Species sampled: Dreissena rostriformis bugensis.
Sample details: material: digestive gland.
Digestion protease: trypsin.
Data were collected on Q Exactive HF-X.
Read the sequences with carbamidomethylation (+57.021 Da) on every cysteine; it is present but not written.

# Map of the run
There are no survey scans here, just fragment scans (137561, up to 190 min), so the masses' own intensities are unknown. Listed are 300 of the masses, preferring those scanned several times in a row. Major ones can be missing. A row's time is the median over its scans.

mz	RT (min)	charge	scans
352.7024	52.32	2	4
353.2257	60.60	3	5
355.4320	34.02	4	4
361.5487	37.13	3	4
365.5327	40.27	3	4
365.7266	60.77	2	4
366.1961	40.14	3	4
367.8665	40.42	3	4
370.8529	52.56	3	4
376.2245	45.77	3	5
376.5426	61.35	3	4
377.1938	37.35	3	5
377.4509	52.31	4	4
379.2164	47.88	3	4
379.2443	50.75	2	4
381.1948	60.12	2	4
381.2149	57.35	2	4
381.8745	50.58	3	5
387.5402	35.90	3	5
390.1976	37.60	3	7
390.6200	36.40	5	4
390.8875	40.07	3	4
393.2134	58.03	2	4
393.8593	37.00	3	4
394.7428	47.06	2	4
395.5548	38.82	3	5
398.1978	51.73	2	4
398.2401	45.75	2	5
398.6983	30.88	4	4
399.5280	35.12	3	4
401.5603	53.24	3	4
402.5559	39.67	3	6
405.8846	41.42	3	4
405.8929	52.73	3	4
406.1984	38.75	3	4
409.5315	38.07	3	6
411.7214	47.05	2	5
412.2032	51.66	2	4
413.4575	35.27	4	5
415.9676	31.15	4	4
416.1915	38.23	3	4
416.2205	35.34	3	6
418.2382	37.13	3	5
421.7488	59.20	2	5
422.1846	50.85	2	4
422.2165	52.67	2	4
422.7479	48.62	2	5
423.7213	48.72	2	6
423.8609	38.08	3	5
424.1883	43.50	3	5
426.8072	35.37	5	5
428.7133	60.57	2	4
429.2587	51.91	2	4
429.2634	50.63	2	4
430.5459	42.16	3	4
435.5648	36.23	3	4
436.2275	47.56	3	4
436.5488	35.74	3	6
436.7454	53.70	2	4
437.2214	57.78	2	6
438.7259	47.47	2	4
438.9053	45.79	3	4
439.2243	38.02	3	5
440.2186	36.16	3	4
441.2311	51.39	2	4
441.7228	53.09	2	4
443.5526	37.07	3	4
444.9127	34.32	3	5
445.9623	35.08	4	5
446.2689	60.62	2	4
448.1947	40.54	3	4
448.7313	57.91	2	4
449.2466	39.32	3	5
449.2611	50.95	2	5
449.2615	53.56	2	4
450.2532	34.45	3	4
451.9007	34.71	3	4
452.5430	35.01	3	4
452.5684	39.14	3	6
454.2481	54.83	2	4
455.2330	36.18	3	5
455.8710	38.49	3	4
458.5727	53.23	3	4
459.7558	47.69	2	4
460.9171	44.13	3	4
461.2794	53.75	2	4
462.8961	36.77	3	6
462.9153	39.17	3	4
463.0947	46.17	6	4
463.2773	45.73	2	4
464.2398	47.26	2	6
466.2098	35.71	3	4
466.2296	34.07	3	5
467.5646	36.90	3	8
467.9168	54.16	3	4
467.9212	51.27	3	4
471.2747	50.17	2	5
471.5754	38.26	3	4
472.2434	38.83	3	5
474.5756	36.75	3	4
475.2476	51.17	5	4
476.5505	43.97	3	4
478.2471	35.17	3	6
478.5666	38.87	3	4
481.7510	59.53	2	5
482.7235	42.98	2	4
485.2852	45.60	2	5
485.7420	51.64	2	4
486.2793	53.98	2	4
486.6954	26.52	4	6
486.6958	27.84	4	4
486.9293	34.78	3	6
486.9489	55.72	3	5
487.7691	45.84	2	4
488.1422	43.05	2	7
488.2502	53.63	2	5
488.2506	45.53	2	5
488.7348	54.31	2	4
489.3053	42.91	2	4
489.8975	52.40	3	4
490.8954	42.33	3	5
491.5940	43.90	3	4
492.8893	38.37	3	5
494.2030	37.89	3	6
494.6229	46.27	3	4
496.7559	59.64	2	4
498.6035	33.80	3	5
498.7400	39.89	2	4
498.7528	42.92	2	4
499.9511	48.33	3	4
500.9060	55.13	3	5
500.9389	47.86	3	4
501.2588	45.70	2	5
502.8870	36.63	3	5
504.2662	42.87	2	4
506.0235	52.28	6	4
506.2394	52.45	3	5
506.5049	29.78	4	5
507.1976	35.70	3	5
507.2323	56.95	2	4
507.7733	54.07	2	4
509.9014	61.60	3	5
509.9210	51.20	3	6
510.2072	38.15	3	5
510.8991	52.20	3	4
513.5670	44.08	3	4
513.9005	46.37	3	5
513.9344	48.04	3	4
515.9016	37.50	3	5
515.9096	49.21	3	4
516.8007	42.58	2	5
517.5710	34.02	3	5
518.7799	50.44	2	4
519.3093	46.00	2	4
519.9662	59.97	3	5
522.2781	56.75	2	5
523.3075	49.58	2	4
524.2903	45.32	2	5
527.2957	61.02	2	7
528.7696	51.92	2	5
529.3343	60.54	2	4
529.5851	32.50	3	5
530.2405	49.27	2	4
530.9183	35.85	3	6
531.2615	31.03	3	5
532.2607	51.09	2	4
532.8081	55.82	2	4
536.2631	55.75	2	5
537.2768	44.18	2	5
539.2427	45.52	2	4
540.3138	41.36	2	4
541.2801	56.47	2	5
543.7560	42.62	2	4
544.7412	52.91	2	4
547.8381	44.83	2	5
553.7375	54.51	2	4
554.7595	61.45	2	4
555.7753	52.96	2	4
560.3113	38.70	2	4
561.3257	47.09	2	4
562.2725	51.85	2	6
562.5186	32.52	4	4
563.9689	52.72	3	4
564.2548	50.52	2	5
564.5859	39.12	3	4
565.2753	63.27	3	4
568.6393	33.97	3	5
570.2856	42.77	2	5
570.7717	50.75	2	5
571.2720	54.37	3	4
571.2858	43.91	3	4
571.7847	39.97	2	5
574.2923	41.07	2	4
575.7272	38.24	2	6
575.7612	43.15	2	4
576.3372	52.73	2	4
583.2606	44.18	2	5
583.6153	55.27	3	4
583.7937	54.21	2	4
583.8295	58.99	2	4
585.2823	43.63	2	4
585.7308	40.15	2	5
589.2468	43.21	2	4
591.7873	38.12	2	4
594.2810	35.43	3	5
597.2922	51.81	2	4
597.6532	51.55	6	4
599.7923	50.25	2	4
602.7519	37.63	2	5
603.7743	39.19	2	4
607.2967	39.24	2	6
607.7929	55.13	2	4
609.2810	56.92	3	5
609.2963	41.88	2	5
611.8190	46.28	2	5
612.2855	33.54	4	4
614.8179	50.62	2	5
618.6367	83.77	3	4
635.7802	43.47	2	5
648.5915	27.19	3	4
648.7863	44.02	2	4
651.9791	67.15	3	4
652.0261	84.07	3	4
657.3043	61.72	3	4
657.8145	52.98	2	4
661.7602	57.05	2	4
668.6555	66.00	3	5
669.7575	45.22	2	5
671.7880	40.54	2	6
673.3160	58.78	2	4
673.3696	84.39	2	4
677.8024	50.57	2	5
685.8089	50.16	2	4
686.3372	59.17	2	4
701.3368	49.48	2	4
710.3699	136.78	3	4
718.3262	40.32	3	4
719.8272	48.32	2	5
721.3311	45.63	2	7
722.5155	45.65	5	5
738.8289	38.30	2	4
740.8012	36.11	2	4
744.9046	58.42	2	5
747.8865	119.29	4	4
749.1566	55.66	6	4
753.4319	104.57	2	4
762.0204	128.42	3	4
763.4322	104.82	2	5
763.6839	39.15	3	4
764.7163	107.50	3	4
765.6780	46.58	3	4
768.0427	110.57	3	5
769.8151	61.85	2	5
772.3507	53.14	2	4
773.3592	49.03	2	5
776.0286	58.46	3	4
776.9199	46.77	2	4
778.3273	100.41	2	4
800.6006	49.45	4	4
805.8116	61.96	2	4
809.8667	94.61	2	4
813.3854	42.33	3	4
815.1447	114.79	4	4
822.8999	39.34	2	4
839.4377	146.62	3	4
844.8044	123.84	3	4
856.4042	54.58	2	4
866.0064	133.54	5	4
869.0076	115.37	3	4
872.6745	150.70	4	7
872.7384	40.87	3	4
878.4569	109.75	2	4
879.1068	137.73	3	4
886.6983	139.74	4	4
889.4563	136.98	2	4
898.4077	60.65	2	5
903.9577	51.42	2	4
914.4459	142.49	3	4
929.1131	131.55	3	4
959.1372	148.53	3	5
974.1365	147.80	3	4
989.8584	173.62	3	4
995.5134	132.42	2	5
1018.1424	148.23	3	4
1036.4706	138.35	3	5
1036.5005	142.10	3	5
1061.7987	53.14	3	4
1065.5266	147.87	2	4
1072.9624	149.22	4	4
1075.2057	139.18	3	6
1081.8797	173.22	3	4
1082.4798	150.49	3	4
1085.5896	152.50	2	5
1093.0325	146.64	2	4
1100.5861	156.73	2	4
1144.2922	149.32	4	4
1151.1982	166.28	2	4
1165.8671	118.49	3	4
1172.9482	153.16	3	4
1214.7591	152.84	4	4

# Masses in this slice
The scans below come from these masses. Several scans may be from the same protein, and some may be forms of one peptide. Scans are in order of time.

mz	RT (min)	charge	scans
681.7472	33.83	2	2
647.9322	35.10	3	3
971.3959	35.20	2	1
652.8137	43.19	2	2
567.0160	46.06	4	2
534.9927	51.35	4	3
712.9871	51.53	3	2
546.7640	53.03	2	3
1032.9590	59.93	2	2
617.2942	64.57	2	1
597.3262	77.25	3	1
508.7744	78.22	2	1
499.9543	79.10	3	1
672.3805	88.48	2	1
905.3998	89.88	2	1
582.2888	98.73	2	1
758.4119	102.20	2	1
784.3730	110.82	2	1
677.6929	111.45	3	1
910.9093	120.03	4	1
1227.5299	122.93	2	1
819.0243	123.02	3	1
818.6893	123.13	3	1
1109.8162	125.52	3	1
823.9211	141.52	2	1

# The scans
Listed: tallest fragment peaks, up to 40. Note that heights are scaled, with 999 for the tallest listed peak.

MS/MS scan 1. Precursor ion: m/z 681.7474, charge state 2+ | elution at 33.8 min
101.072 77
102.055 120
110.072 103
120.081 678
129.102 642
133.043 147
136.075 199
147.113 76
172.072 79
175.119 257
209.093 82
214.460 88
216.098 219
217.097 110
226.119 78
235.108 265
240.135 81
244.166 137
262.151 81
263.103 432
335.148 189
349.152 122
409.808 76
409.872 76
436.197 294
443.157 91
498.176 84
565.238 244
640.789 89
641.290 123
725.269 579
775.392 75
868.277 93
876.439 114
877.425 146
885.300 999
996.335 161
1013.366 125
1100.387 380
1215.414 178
Matches:
* YADQCCETCR - confident, 99%
Protein: ADAMTS cysteine-rich domain-containing protein (DPMN_068019, A0A9D3Z0U4, Dreissena polymorpha)
Interpreted peaks: 101.072 immonium Q; 102.055 immonium E; 133.043 immonium C(cam); 136.075 immonium Y; 175.119 y1; 217.097 b2-H2O; 235.108 b2; 335.148 y2; 436.197 y3; 443.157 y6^2+; 498.176 y7-H2O^2+; 565.238 y4; 725.269 y5; 868.277 y6-NH3; 885.300 y6; 996.335 y7-NH3; 1013.366 y7

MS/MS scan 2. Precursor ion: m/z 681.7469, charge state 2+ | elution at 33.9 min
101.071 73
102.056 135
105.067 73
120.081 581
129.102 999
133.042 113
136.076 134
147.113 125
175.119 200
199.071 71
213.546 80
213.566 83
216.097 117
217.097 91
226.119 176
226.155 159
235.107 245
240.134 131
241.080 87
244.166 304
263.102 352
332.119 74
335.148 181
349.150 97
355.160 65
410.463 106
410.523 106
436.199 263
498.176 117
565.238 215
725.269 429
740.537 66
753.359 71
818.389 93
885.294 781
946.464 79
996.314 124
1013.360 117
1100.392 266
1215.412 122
Same precursor as scan 1 and at about the same time. The peaks in common include scan 1's b2, y1, y2, y3, y4, y5, y6 and y7.
Matches:
* YADQCCETCR - confident, 99%
Protein: ADAMTS cysteine-rich domain-containing protein (DPMN_068019, A0A9D3Z0U4, Dreissena polymorpha)
Interpreted peaks: 101.071 immonium Q; 102.056 immonium E; 133.042 immonium C(cam); 136.076 immonium Y; 175.119 y1; 217.097 b2-H2O; 235.107 b2; 335.148 y2; 436.199 y3; 498.176 y7-H2O^2+; 565.238 y4; 725.269 y5; 885.294 y6; 1013.360 y7

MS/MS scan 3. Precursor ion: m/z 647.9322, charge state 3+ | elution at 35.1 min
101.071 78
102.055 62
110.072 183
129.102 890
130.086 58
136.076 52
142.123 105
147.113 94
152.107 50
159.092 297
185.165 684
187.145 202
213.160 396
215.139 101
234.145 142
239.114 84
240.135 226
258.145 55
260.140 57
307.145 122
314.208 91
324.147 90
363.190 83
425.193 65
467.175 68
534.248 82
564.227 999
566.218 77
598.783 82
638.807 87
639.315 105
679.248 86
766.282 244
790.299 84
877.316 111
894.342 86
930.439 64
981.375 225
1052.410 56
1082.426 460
Matches:
* LTWHTHNDNDDDDEKS - probable, 90%
Protein: Chromo domain-containing protein (DPMN_017849, A0A9D4S5U9, Dreissena polymorpha)
Interpreted peaks: 102.055 immonium E; 110.072 immonium H; 159.092 immonium W; 187.145 a2; 215.139 b2; 234.145 y2; 363.190 y3; 639.315 b5; 790.299 b13^2+
Probably co-isolated: LVTSQSDPCCK, 2+, precursor 647.79. Ions: 147.113 y1; 213.160 b2; 307.145 y2; 314.208 b3; 467.175 y3; 564.227 y4; 766.282 y6; 894.342 y7; 981.375 y8; 1082.426 y9

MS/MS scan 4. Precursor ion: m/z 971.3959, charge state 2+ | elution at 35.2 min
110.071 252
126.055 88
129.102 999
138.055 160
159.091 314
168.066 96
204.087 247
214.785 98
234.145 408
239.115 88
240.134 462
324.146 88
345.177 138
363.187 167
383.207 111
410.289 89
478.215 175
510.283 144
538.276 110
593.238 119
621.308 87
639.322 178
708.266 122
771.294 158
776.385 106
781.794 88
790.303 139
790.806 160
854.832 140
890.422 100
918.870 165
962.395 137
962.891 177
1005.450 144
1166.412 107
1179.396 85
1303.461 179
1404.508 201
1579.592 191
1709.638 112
The same neutral mass as scan 3, at another charge and at about the same time. Shared peaks include that scan's b5, b13^2+, y2 and y3.
Matches:
* LTWHTHNDNDDDDEKS - confident, 99%
Protein: Chromo domain-containing protein (DPMN_017849, A0A9D4S5U9, Dreissena polymorpha)
Interpreted peaks: 110.071 immonium H; 159.091 immonium W; 234.145 y2; 239.115 HT internal; 324.146 WH internal; 345.177 y3-H2O; 363.187 y3; 383.207 b3-H2O; 478.215 y4; 510.283 a4; 538.276 b4; 593.238 y5; 621.308 b5-H2O; 639.322 b5; 708.266 y6; 771.294 y13^2+; 776.385 b6; 781.794 b13-NH3^2+; 790.303 b13^2+; 790.806 b13^2+ M+1; 854.832 b14^2+; 890.422 b7; 918.870 b15^2+; 962.395 prec-H2O^2+; 962.891 prec-NH3^2+; 1005.450 b8; 1166.412 y10; 1303.461 y11; 1404.508 y12; 1579.592 b13; 1709.638 y14-H2O

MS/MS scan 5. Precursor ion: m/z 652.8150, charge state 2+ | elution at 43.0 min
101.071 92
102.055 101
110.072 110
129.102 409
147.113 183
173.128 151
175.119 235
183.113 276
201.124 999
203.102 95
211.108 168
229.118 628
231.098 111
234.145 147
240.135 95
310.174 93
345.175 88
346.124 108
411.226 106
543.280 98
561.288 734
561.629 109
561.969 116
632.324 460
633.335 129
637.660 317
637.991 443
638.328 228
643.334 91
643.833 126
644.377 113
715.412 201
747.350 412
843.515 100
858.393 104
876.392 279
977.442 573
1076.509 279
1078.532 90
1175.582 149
Matches:
* EVVTEDAPTESK - confident, 99%
Protein: ubiquitinyl hydrolase 1 (DPMN_125927, A0A9D4GZ72, Dreissena polymorpha)
Interpreted peaks: 102.055 a1; 129.102 y1-H2O; 147.113 y1; 201.124 a2; 203.102 TE-CO internal; 211.108 b2-H2O; 229.118 b2; 231.098 TE internal; 234.145 y2; 310.174 b3-H2O; 345.175 y3-H2O; 346.124 TED internal; 411.226 b4-H2O; 543.280 y5-H2O; 561.288 y5; 632.324 y6; 747.350 y7; 876.392 y8; 977.442 y9; 1076.509 y10; 1175.582 y11

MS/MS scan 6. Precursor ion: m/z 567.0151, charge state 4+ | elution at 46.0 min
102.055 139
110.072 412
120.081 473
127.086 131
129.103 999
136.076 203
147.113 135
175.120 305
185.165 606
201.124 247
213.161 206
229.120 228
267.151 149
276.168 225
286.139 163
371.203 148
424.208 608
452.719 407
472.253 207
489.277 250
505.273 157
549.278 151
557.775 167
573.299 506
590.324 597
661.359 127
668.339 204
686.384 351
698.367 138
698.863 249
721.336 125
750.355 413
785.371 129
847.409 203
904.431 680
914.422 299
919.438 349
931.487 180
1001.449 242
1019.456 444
Matches:
* KFFDGTGGNNHGVEHYQTTR - probable, 90%
Protein: ubiquitinyl hydrolase 1 (DPMN_125927, A0A9D4GZ72, Dreissena polymorpha)
Interpreted peaks: 102.055 immonium E; 110.072 immonium H; 120.081 immonium F; 136.076 immonium Y; 175.120 y1; 276.168 b2; 505.273 y4; 668.339 y5; 785.371 y14^2+

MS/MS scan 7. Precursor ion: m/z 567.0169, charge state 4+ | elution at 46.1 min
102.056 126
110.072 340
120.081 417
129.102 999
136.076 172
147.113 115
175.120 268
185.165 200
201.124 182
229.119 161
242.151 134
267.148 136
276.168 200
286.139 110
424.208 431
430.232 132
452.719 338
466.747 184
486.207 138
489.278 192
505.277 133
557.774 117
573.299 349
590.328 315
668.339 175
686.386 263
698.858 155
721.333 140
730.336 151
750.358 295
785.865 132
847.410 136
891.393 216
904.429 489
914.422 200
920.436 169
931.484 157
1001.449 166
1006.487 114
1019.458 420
Same precursor as scan 6 and at about the same time. The peaks in common include that scan's b2, y1, y4 and y5.
Matches:
* KFFDGTGGNNHGVEHYQTTR - possible, 60%
Protein: ubiquitinyl hydrolase 1 (DPMN_125927, A0A9D4GZ72, Dreissena polymorpha), if the peptide is right
Interpreted peaks: 102.056 immonium E; 110.072 immonium H; 120.081 immonium F; 136.076 immonium Y; 175.120 y1; 276.168 b2; 505.277 y4; 668.339 y5

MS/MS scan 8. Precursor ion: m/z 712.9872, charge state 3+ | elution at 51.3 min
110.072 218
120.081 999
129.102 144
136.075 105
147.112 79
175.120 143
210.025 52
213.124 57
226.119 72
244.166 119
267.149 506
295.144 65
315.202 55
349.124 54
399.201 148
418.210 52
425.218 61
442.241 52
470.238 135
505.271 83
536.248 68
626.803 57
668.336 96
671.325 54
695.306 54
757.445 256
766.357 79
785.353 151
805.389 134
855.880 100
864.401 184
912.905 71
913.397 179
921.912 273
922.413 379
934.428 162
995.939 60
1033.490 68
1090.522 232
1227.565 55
Relative to scan 6, the neutral mass is about 128.09 Da lighter. Shared peaks include that scan's y1, y4, y5 and y14^2+.
Matches:
* FFDGTGGNNHGVEHYQTTR - confident, 99%
Protein: ubiquitinyl hydrolase 1 (DPMN_125927, A0A9D4GZ72, Dreissena polymorpha)
Interpreted peaks: 110.072 immonium H; 120.081 immonium F; 136.075 immonium Y; 175.120 y1; 267.149 a2; 295.144 b2; 505.271 y4; 668.336 y5; 671.325 y11^2+; 785.353 y14^2+; 805.389 y6; 855.880 y16-NH3^2+; 864.401 y16^2+; 912.905 y17-H2O^2+; 913.397 y17-NH3^2+; 921.912 y17^2+; 922.413 y17^2+ M+1; 934.428 y7; 1033.490 y8; 1090.522 y9; 1227.565 y10

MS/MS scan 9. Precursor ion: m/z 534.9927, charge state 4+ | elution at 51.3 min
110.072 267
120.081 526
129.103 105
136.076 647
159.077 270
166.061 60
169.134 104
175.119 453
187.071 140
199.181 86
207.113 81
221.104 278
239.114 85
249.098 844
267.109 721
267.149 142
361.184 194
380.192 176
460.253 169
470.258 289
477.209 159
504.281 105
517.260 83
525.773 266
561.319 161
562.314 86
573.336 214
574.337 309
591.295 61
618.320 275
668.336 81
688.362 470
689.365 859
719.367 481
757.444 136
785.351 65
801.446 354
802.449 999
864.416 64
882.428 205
The same neutral mass as scan 8, in a different charge state and at about the same time. The peaks in common include scan 8's y1, y5 and y14^2+.
Matches:
* FFDGTGGNNHGVEHYQTTR - possible, 60%
Protein: ubiquitinyl hydrolase 1 (DPMN_125927, A0A9D4GZ72, Dreissena polymorpha), if the peptide is right
Interpreted peaks: 110.072 immonium H; 120.081 immonium F; 136.076 immonium Y; 175.119 y1; 267.149 a2; 517.260 y8^2+; 668.336 y5; 785.351 y14^2+
Probably co-isolated: EHIDLVADR, 2+, precursor 534.28. Ions: 267.109 b2; 361.184 y3; 380.192 b3; 460.253 y4; 573.336 y5; 688.362 y6; 801.446 y7

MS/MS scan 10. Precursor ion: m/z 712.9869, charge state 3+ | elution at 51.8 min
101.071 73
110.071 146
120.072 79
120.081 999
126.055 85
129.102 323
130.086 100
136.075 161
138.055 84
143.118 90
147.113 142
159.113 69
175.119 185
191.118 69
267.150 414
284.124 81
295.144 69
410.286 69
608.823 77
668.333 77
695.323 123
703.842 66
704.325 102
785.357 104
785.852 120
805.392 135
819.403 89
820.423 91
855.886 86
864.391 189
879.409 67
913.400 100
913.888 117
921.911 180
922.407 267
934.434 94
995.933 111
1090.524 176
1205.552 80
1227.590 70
Same precursor as scan 8 and at about the same time. Shared peaks include scan 8's y5, y6, y7, y9, y10, y14^2+, y16^2+ and y17^2+.
Matches:
* FFDGTGGNNHGVEHYQTTR - confident, 99%
Protein: ubiquitinyl hydrolase 1 (DPMN_125927, A0A9D4GZ72, Dreissena polymorpha)
Interpreted peaks: 101.071 immonium Q; 110.071 immonium H; 120.081 immonium F; 136.075 immonium Y; 175.119 y1; 267.150 a2; 295.144 b2; 668.333 y5; 785.357 y14^2+; 785.852 y14^2+ M+1; 805.392 y6; 855.886 y16-NH3^2+; 864.391 y16^2+; 913.400 y17-NH3^2+; 921.911 y17^2+; 922.407 y17^2+ M+1; 934.434 y7; 1090.524 y9; 1227.590 y10

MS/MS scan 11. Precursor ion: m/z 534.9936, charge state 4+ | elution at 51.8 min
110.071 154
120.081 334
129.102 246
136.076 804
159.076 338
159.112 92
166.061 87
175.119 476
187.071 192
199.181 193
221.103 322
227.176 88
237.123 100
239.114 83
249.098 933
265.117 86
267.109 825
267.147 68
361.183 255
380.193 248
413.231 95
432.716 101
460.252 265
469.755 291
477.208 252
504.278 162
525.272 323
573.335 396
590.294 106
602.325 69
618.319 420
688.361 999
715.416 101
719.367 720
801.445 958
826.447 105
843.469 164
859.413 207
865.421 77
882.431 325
Matches:
* FFDGTGGNNHGVEHYQTTR - possible, 60%
Protein: ubiquitinyl hydrolase 1 (DPMN_125927, A0A9D4GZ72, Dreissena polymorpha), if the peptide is right
Interpreted peaks: 110.071 immonium H; 120.081 immonium F; 136.076 immonium Y; 175.119 y1; 267.147 a2
Probably co-isolated: EHIDLVADR, 2+, precursor 534.28. Ions: 267.109 b2; 361.183 y3; 380.193 b3; 460.252 y4; 573.335 y5; 688.361 y6; 801.445 y7

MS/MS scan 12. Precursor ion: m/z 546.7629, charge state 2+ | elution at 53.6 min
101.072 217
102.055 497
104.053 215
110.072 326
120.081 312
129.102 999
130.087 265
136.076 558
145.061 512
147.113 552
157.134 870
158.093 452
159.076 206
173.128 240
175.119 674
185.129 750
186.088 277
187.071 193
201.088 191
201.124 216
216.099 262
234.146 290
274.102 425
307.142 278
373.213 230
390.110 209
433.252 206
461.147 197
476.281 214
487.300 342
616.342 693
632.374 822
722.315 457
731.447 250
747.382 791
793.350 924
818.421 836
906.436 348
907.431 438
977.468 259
Matches:
* SGEAMEQALR via the M+1 peak - confident, 99%
Protein: Uracil phosphoribosyltransferase homolog (DPMN_042039, A0A9D4HYE7, Dreissena polymorpha)
Interpreted peaks: 101.072 immonium Q; 102.055 immonium E; 104.053 immonium M; 145.061 b2; 158.093 y1-NH3; 175.119 y1; 274.102 b3; 487.300 y4; 616.342 y5; 747.382 y6; 818.421 y7

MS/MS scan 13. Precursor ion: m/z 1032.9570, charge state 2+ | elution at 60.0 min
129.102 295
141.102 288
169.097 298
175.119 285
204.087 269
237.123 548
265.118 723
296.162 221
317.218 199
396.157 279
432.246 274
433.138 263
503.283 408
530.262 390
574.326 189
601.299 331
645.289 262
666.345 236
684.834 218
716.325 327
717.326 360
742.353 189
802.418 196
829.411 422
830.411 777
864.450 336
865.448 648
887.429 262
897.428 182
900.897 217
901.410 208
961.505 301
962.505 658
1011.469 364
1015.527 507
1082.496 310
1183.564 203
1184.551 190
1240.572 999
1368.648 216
Matches: no reliable match

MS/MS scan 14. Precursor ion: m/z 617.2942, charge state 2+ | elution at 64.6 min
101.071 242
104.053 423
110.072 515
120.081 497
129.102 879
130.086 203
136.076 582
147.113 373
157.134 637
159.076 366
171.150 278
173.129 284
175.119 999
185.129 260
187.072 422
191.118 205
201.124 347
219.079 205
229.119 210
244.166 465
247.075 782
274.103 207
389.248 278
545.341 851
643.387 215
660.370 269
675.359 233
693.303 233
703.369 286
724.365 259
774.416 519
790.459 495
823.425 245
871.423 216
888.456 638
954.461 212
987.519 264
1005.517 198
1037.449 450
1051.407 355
Matches:
* MDVNNDGVLTR - probable, 90%
Protein: EF-hand domain-containing protein (DPMN_091957, A0A9D4L0J9, Dreissena polymorpha)
Interpreted peaks: 104.053 immonium M; 175.119 y1; 219.079 a2; 247.075 b2; 389.248 y3; 545.341 y5; 660.370 y6; 774.416 y7; 871.423 y8-NH3; 888.456 y8; 987.519 y9

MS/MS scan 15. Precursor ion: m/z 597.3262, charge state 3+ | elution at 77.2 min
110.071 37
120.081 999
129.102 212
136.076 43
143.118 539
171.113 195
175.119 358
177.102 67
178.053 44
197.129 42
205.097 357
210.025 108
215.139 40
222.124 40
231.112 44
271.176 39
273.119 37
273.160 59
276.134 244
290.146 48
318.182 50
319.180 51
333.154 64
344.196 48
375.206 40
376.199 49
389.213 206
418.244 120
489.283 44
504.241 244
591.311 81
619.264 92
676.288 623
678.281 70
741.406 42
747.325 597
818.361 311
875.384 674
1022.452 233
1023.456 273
Matches:
* KLPKEDLDFLTQNTK - possible, 60%
Protein: EF-hand domain-containing protein (DPMN_091957, A0A9D4L0J9, Dreissena polymorpha), if the peptide is right
Interpreted peaks: 120.081 immonium F; 129.102 y1-H2O; 344.196 y3-H2O; 591.311 y5

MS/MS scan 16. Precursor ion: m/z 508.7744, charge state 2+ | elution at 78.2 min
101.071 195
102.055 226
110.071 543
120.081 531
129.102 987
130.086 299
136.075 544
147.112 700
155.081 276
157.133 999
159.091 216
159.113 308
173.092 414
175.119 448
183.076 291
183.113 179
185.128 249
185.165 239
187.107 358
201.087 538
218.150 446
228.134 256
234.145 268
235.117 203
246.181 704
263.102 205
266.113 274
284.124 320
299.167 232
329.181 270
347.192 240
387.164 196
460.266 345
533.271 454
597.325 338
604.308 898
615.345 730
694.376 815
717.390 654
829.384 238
Matches:
* EAVLAWEAK - confident, 99%
Protein: ubiquitinyl hydrolase 1 (DPMN_125927, A0A9D4GZ72, Dreissena polymorpha)
Interpreted peaks: 102.055 a1; 129.102 y1-H2O; 130.086 y1-NH3; 147.112 y1; 159.091 immonium W; 173.092 a2; 183.076 b2-H2O; 201.087 b2; 218.150 y2; 329.181 y3-H2O; 347.192 y3; 387.164 AWE internal; 533.271 y4; 604.308 y5; 717.390 y6

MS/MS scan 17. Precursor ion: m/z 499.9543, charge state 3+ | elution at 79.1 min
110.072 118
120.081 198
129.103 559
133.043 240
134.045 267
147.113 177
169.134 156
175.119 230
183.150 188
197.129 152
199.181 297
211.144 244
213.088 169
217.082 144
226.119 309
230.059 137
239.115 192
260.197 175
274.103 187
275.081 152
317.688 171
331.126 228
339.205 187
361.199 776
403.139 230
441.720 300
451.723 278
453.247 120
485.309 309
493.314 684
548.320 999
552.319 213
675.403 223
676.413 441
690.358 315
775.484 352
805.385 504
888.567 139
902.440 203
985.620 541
Matches:
* LITHNMLTSNIIK - probable, 90%
Protein: Multifunctional methyltransferase subunit TRM112-like protein (DPMN_148701, A0A9D4J440, Dreissena polymorpha)
Interpreted peaks: 110.072 immonium H; 129.103 y1-H2O; 147.113 y1; 199.181 a2; 260.197 y2; 675.403 y6

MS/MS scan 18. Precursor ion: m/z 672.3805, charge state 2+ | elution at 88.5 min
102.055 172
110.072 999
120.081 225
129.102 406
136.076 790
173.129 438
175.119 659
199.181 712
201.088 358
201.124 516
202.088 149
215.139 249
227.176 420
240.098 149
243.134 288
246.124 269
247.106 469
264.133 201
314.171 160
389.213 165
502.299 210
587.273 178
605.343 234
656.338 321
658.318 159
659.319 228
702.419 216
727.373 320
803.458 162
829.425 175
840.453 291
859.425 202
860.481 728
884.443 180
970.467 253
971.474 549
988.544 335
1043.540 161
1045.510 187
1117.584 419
Matches:
* LLEQGTSLIVDR - confident, 99%
Protein: Thymidylate kinase (DPMN_135115, A0A9D4G173, Dreissena polymorpha)
Interpreted peaks: 102.055 immonium E; 175.119 y1; 199.181 a2; 227.176 b2; 389.213 y3; 502.299 y4; 702.419 y6; 803.458 y7; 860.481 y8; 988.544 y9; 1117.584 y10

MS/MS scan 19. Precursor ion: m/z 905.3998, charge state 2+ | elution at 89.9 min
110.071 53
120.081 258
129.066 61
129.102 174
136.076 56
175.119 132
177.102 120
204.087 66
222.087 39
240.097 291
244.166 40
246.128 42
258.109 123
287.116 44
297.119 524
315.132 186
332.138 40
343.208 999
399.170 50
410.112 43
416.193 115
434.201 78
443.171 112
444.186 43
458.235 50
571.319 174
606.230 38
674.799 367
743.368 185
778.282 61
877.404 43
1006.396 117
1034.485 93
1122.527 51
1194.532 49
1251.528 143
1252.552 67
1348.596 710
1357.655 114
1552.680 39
Matches: no reliable match

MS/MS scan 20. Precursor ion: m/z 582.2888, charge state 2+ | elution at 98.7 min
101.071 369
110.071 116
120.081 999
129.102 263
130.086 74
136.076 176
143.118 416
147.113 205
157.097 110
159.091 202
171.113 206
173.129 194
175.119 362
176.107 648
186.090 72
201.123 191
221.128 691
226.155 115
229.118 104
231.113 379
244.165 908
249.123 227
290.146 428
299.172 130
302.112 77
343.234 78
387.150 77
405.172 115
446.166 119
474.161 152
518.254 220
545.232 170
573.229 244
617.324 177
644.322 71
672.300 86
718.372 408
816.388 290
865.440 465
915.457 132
Matches:
* FTVGN(deam)DWVPK - probable, 95%
Protein: ubiquitinyl hydrolase 1 (DPMN_125927, A0A9D4GZ72, Dreissena polymorpha)
Interpreted peaks: 120.081 immonium F; 129.102 y1-H2O; 130.086 y1-NH3; 147.113 y1; 159.091 immonium W; 221.128 a2; 226.155 y2-H2O; 231.113 b2-H2O; 244.165 y2; 249.123 b2; 343.234 y3; 387.150 VGN(deam)D internal; 474.161 GN(deam)DW internal; 816.388 y7; 915.457 y8

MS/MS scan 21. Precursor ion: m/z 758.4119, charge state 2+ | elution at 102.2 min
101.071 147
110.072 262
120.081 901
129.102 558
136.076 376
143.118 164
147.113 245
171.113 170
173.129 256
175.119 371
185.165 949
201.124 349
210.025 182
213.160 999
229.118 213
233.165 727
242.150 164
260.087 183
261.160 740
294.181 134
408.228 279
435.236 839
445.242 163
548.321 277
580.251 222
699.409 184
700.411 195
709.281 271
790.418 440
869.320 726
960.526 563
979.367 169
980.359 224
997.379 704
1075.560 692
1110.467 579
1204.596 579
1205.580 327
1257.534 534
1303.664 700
Matches:
* LVVEDGLNQLPYR - confident, 99%
Protein: Uracil phosphoribosyltransferase homolog (DPMN_042039, A0A9D4HYE7, Dreissena polymorpha)
Interpreted peaks: 101.071 immonium Q; 136.076 immonium Y; 143.118 GL-CO internal; 171.113 GL internal; 175.119 y1; 185.165 a2; 201.124 VE-CO internal; 213.160 b2; 229.118 VE internal; 242.150 QL internal; 435.236 y3; 548.321 y4; 790.418 y6; 960.526 y8; 1075.560 y9; 1204.596 y10; 1303.664 y11

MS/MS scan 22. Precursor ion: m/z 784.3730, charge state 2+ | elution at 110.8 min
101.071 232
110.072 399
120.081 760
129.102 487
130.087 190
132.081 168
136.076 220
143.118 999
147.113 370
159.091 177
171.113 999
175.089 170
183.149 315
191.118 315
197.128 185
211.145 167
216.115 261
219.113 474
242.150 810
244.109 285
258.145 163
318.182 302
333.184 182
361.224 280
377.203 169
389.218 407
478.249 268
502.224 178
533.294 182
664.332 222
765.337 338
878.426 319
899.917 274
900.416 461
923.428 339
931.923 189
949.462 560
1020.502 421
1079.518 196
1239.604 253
Matches:
* VADNFAALTEDSWK via the M+1 peak - likely, 80%
* VADN(deam)FAALTEDSWK - unlikely, 10%
The 1 Da shift has two readings: isotope or deamidation.
Protein: Thymidylate kinase (DPMN_135115, A0A9D4G173, Dreissena polymorpha)
Interpreted peaks for the first candidate: 120.081 immonium F; 129.102 y1-H2O; 130.087 y1-NH3; 143.118 a2; 147.113 y1; 159.091 immonium W; 171.113 b2; 258.145 a3; 765.337 y6; 878.426 y7; 949.462 y8; 1020.502 y9

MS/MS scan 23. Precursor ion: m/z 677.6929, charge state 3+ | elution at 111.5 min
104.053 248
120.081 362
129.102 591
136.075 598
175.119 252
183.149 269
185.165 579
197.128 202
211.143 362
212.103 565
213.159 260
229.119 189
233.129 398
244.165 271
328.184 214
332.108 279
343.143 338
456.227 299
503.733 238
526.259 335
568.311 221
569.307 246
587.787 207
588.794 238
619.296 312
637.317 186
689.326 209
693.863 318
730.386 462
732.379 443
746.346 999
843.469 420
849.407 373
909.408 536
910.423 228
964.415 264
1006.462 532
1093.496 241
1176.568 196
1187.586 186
Matches:
* KFPVSNGIPNMLLKEDEV via the M+1 peak - possible, 60%
Protein: Multifunctional methyltransferase subunit TRM112-like protein (DPMN_148701, A0A9D4J440, Dreissena polymorpha), if the peptide is right
Interpreted peaks: 104.053 immonium M; 120.081 immonium F; 229.119 y2-H2O; 328.184 b6-H2O^2+; 343.143 PNM internal; 456.227 IPNM internal; 568.311 PVSNGI internal; 569.307 PNMLL internal; 619.296 y5; 730.386 b7; 732.379 y6; 843.469 b8; 1187.586 y10

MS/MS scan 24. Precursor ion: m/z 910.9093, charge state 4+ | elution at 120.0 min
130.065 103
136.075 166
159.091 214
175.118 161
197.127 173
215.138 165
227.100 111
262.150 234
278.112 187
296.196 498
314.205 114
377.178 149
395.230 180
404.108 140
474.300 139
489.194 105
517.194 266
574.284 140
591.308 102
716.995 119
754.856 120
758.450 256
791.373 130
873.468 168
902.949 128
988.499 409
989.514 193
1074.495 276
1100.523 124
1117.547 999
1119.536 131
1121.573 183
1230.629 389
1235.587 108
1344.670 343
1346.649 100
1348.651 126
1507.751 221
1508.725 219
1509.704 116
Matches:
* WKGYPDSENTWEPEANLDCPDLIAEYEKDR - possible, 60%
Protein: Chromo domain-containing protein (DPMN_017849, A0A9D4S5U9, Dreissena polymorpha), if the peptide is right
Interpreted peaks: 136.075 immonium Y; 159.091 immonium W; 175.118 y1; 754.856 y12^2+; 1074.495 y18^2+; 1348.651 y11; 1508.725 y12

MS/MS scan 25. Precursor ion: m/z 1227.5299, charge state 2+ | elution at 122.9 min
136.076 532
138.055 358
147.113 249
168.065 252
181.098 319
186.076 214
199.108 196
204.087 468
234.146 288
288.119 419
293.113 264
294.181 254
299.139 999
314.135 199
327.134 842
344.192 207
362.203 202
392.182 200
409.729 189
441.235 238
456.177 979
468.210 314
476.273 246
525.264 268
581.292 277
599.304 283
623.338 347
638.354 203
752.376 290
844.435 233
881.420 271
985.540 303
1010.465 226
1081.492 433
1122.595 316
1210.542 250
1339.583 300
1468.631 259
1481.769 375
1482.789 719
Matches:
* TADPTIEEEEEEAEEEFTVEK - confident, 99%
Protein: Chromo domain-containing protein (DPMN_017849, A0A9D4S5U9, Dreissena polymorpha)
Interpreted peaks: 147.113 y1; 288.119 b3; 314.135 DPT internal; 441.235 PTIE internal; 468.210 b5-H2O; 476.273 y4; 581.292 b6-H2O; 599.304 b6; 623.338 y5; 752.376 y6; 881.420 y7; 1010.465 y8; 1081.492 y9; 1210.542 y10; 1339.583 y11; 1468.631 y12

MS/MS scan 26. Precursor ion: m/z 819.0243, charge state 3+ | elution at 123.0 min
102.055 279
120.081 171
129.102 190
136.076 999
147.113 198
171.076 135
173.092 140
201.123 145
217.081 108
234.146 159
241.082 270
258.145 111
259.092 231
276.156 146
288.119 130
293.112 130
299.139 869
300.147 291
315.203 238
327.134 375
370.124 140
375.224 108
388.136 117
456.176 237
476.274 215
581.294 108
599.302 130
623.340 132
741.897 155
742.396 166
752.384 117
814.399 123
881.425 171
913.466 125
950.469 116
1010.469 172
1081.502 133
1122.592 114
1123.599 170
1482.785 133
Matches:
* TADPTIEEEEEEAEEEFTVEK via the M+1 peak - confident, 99%
Protein: Chromo domain-containing protein (DPMN_017849, A0A9D4S5U9, Dreissena polymorpha)
Interpreted peaks: 102.055 immonium E; 120.081 immonium F; 129.102 y1-H2O; 147.113 y1; 173.092 b2; 258.145 y2-H2O; 276.156 y2; 288.119 b3; 370.124 EEE-H2O internal; 375.224 y3; 388.136 EEE internal; 476.274 y4; 581.294 b6-H2O; 599.302 b6; 623.340 y5; 752.384 y6; 881.425 y7; 1010.469 y8; 1081.502 y9

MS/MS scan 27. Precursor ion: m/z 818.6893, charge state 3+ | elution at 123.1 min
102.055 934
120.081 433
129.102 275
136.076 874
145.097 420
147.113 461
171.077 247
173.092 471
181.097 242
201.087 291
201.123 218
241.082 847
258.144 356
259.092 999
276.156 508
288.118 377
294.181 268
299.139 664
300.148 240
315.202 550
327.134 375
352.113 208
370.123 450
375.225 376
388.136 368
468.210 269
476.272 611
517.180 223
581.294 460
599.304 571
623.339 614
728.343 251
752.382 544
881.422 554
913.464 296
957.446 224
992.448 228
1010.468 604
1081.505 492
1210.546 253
The same neutral mass as scan 25, in a different charge state and at about the same time. Recurring here: scan 25's y1, y4, y5, y6, y7, y8, y9 and y10.
Matches:
* TADPTIEEEEEEAEEEFTVEK - confident, 99%
Protein: Chromo domain-containing protein (DPMN_017849, A0A9D4S5U9, Dreissena polymorpha)
Interpreted peaks: 102.055 immonium E; 120.081 immonium F; 129.102 y1-H2O; 145.097 a2; 147.113 y1; 173.092 b2; 201.087 EA internal; 201.123 TV internal; 241.082 EE-H2O internal; 258.144 y2-H2O; 259.092 EE internal; 276.156 y2; 288.118 b3; 370.123 EEE-H2O internal; 375.225 y3; 388.136 EEE internal; 468.210 b5-H2O; 476.272 y4; 517.180 EEEE internal; 581.294 b6-H2O; 599.304 b6; 623.339 y5; 728.343 b7; 752.382 y6; 881.422 y7; 992.448 y8-H2O; 1010.468 y8; 1081.505 y9; 1210.546 y10

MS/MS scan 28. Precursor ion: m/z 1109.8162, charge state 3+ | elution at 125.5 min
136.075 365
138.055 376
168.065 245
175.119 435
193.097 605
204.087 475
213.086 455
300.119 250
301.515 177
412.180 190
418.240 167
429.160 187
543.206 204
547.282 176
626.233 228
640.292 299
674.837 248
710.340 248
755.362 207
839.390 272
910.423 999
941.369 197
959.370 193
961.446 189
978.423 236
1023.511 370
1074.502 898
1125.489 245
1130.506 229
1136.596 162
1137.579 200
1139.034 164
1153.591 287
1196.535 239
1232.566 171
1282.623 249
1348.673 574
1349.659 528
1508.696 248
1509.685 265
Matches:
* GYPDSENTWEPEANLDCPDLIAEYEKDR via the M+1 peak - possible, 60%
* GYPDSEN(deam)TWEPEANLDCPDLIAEYEKDR - unlikely, 30%
The 1 Da shift has two readings: isotope or deamidation.
Protein: Chromo domain-containing protein (DPMN_017849, A0A9D4S5U9, Dreissena polymorpha)
Interpreted peaks for the first candidate: 136.075 immonium Y; 175.119 y1; 193.097 a2; 213.086 PD internal; 300.119 PDS internal; 412.180 PEAN internal; 418.240 y3; 429.160 PDSE internal; 543.206 PDSEN internal; 547.282 y4; 640.292 PEANLD internal; 674.837 y11^2+; 710.340 y5; 839.390 y6; 910.423 y7; 961.446 y16^2+; 1023.511 y8; 1074.502 y18^2+; 1130.506 y19-NH3^2+; 1136.596 y9; 1139.034 y19^2+; 1348.673 y11; 1508.696 y12

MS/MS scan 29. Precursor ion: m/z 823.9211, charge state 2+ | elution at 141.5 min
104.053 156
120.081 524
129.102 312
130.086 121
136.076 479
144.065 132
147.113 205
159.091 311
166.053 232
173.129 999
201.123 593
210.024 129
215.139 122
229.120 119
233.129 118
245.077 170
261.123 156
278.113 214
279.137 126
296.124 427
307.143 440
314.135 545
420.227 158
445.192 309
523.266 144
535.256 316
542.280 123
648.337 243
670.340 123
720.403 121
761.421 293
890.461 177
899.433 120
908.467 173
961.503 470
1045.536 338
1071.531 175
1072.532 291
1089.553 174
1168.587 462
Matches:
* SIEN(deam)LQAELLDICK - probable, 90%
Protein: Thymidylate kinase (DPMN_135115, A0A9D4G173, Dreissena polymorpha)
Interpreted peaks: 129.102 y1-H2O; 130.086 y1-NH3; 147.113 y1; 173.129 a2; 201.123 b2; 229.120 N(deam)L internal; 245.077 EN(deam) internal; 307.143 y2; 420.227 y3; 445.192 b4; 535.256 y4; 648.337 y5; 761.421 y6; 890.461 y7; 961.503 y8; 1072.532 y9-NH3; 1089.553 y9

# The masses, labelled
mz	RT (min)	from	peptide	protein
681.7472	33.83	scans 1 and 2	YADQCCETCR	ADAMTS cysteine-rich domain-containing protein (A0A9D3Z0U4)
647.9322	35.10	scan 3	LTWHTHNDNDDDDEKS	Chromo domain-containing protein (A0A9D4S5U9)
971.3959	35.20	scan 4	LTWHTHNDNDDDDEKS	Chromo domain-containing protein (A0A9D4S5U9)
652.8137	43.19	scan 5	EVVTEDAPTESK	ubiquitinyl hydrolase 1 (A0A9D4GZ72)
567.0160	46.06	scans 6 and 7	KFFDGTGGNNHGVEHYQTTR	ubiquitinyl hydrolase 1 (A0A9D4GZ72)
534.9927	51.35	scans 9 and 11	FFDGTGGNNHGVEHYQTTR (uncertain)	ubiquitinyl hydrolase 1 (A0A9D4GZ72), if the peptide is right
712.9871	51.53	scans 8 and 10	FFDGTGGNNHGVEHYQTTR	ubiquitinyl hydrolase 1 (A0A9D4GZ72)
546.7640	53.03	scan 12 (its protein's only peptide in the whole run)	SGEAMEQALR via the M+1 peak	Uracil phosphoribosyltransferase homolog (A0A9D4HYE7) (rests on one peptide)
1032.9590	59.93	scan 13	unknown	-
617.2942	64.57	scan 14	MDVNNDGVLTR	EF-hand domain-containing protein (A0A9D4L0J9)
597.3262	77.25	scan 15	KLPKEDLDFLTQNTK (uncertain)	EF-hand domain-containing protein (A0A9D4L0J9), if the peptide is right
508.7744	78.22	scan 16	EAVLAWEAK	ubiquitinyl hydrolase 1 (A0A9D4GZ72)
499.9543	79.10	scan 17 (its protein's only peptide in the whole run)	LITHNMLTSNIIK	Multifunctional methyltransferase subunit TRM112-like protein (A0A9D4J440) (rests on one peptide)
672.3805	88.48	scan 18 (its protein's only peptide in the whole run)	LLEQGTSLIVDR	Thymidylate kinase (A0A9D4G173) (rests on one peptide)
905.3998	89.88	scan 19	unknown	-
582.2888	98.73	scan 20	FTVGN(deam)DWVPK	ubiquitinyl hydrolase 1 (A0A9D4GZ72)
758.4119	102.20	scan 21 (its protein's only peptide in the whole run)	LVVEDGLNQLPYR	Uracil phosphoribosyltransferase homolog (A0A9D4HYE7) (rests on one peptide)
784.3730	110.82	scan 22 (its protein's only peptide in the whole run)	VADNFAALTEDSWK via the M+1 peak (uncertain)	Thymidylate kinase (A0A9D4G173) (rests on one peptide)
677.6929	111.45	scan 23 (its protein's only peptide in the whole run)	KFPVSNGIPNMLLKEDEV via the M+1 peak (uncertain)	Multifunctional methyltransferase subunit TRM112-like protein (A0A9D4J440), if the peptide is right (rests on one peptide)
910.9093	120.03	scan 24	WKGYPDSENTWEPEANLDCPDLIAEYEKDR (uncertain)	Chromo domain-containing protein (A0A9D4S5U9), if the peptide is right
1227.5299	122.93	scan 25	TADPTIEEEEEEAEEEFTVEK	Chromo domain-containing protein (A0A9D4S5U9)
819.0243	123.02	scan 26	TADPTIEEEEEEAEEEFTVEK via the M+1 peak	Chromo domain-containing protein (A0A9D4S5U9)
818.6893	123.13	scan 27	TADPTIEEEEEEAEEEFTVEK	Chromo domain-containing protein (A0A9D4S5U9)
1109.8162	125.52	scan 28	GYPDSENTWEPEANLDCPDLIAEYEKDR via the M+1 peak (uncertain)	Chromo domain-containing protein (A0A9D4S5U9)
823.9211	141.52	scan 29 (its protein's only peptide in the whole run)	SIEN(deam)LQAELLDICK	Thymidylate kinase (A0A9D4G173) (rests on one peptide)

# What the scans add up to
- Scans 3, 4, 25, 26, 27 and 28: 3 peptides of Chromo domain-containing protein (DPMN_017849, A0A9D4S5U9, Dreissena polymorpha). These scans cover residues 4-24, 43-70 and 168-183 of its 183 residues. Scan 24 may belong here too.
- Scans 5, 6, 8, 10, 16 and 20: 5 peptides of ubiquitinyl hydrolase 1 (DPMN_125927, A0A9D4GZ72, Dreissena polymorpha). These scans cover residues 194-205, 331-350, 603-611 and 681-690 of its 780 residues. Scans 7, 9 and 11 may belong here too.
- Scans 12 and 21: 2 peptides of Uracil phosphoribosyltransferase homolog (DPMN_042039, A0A9D4HYE7, Dreissena polymorpha). These scans cover residues 60-72 and 101-110 of its 223 residues.
- Scans 18, 22 and 29: 3 peptides of Thymidylate kinase (DPMN_135115, A0A9D4G173, Dreissena polymorpha). These scans cover residues 120-131, 194-207 and 214-227 of its 247 residues.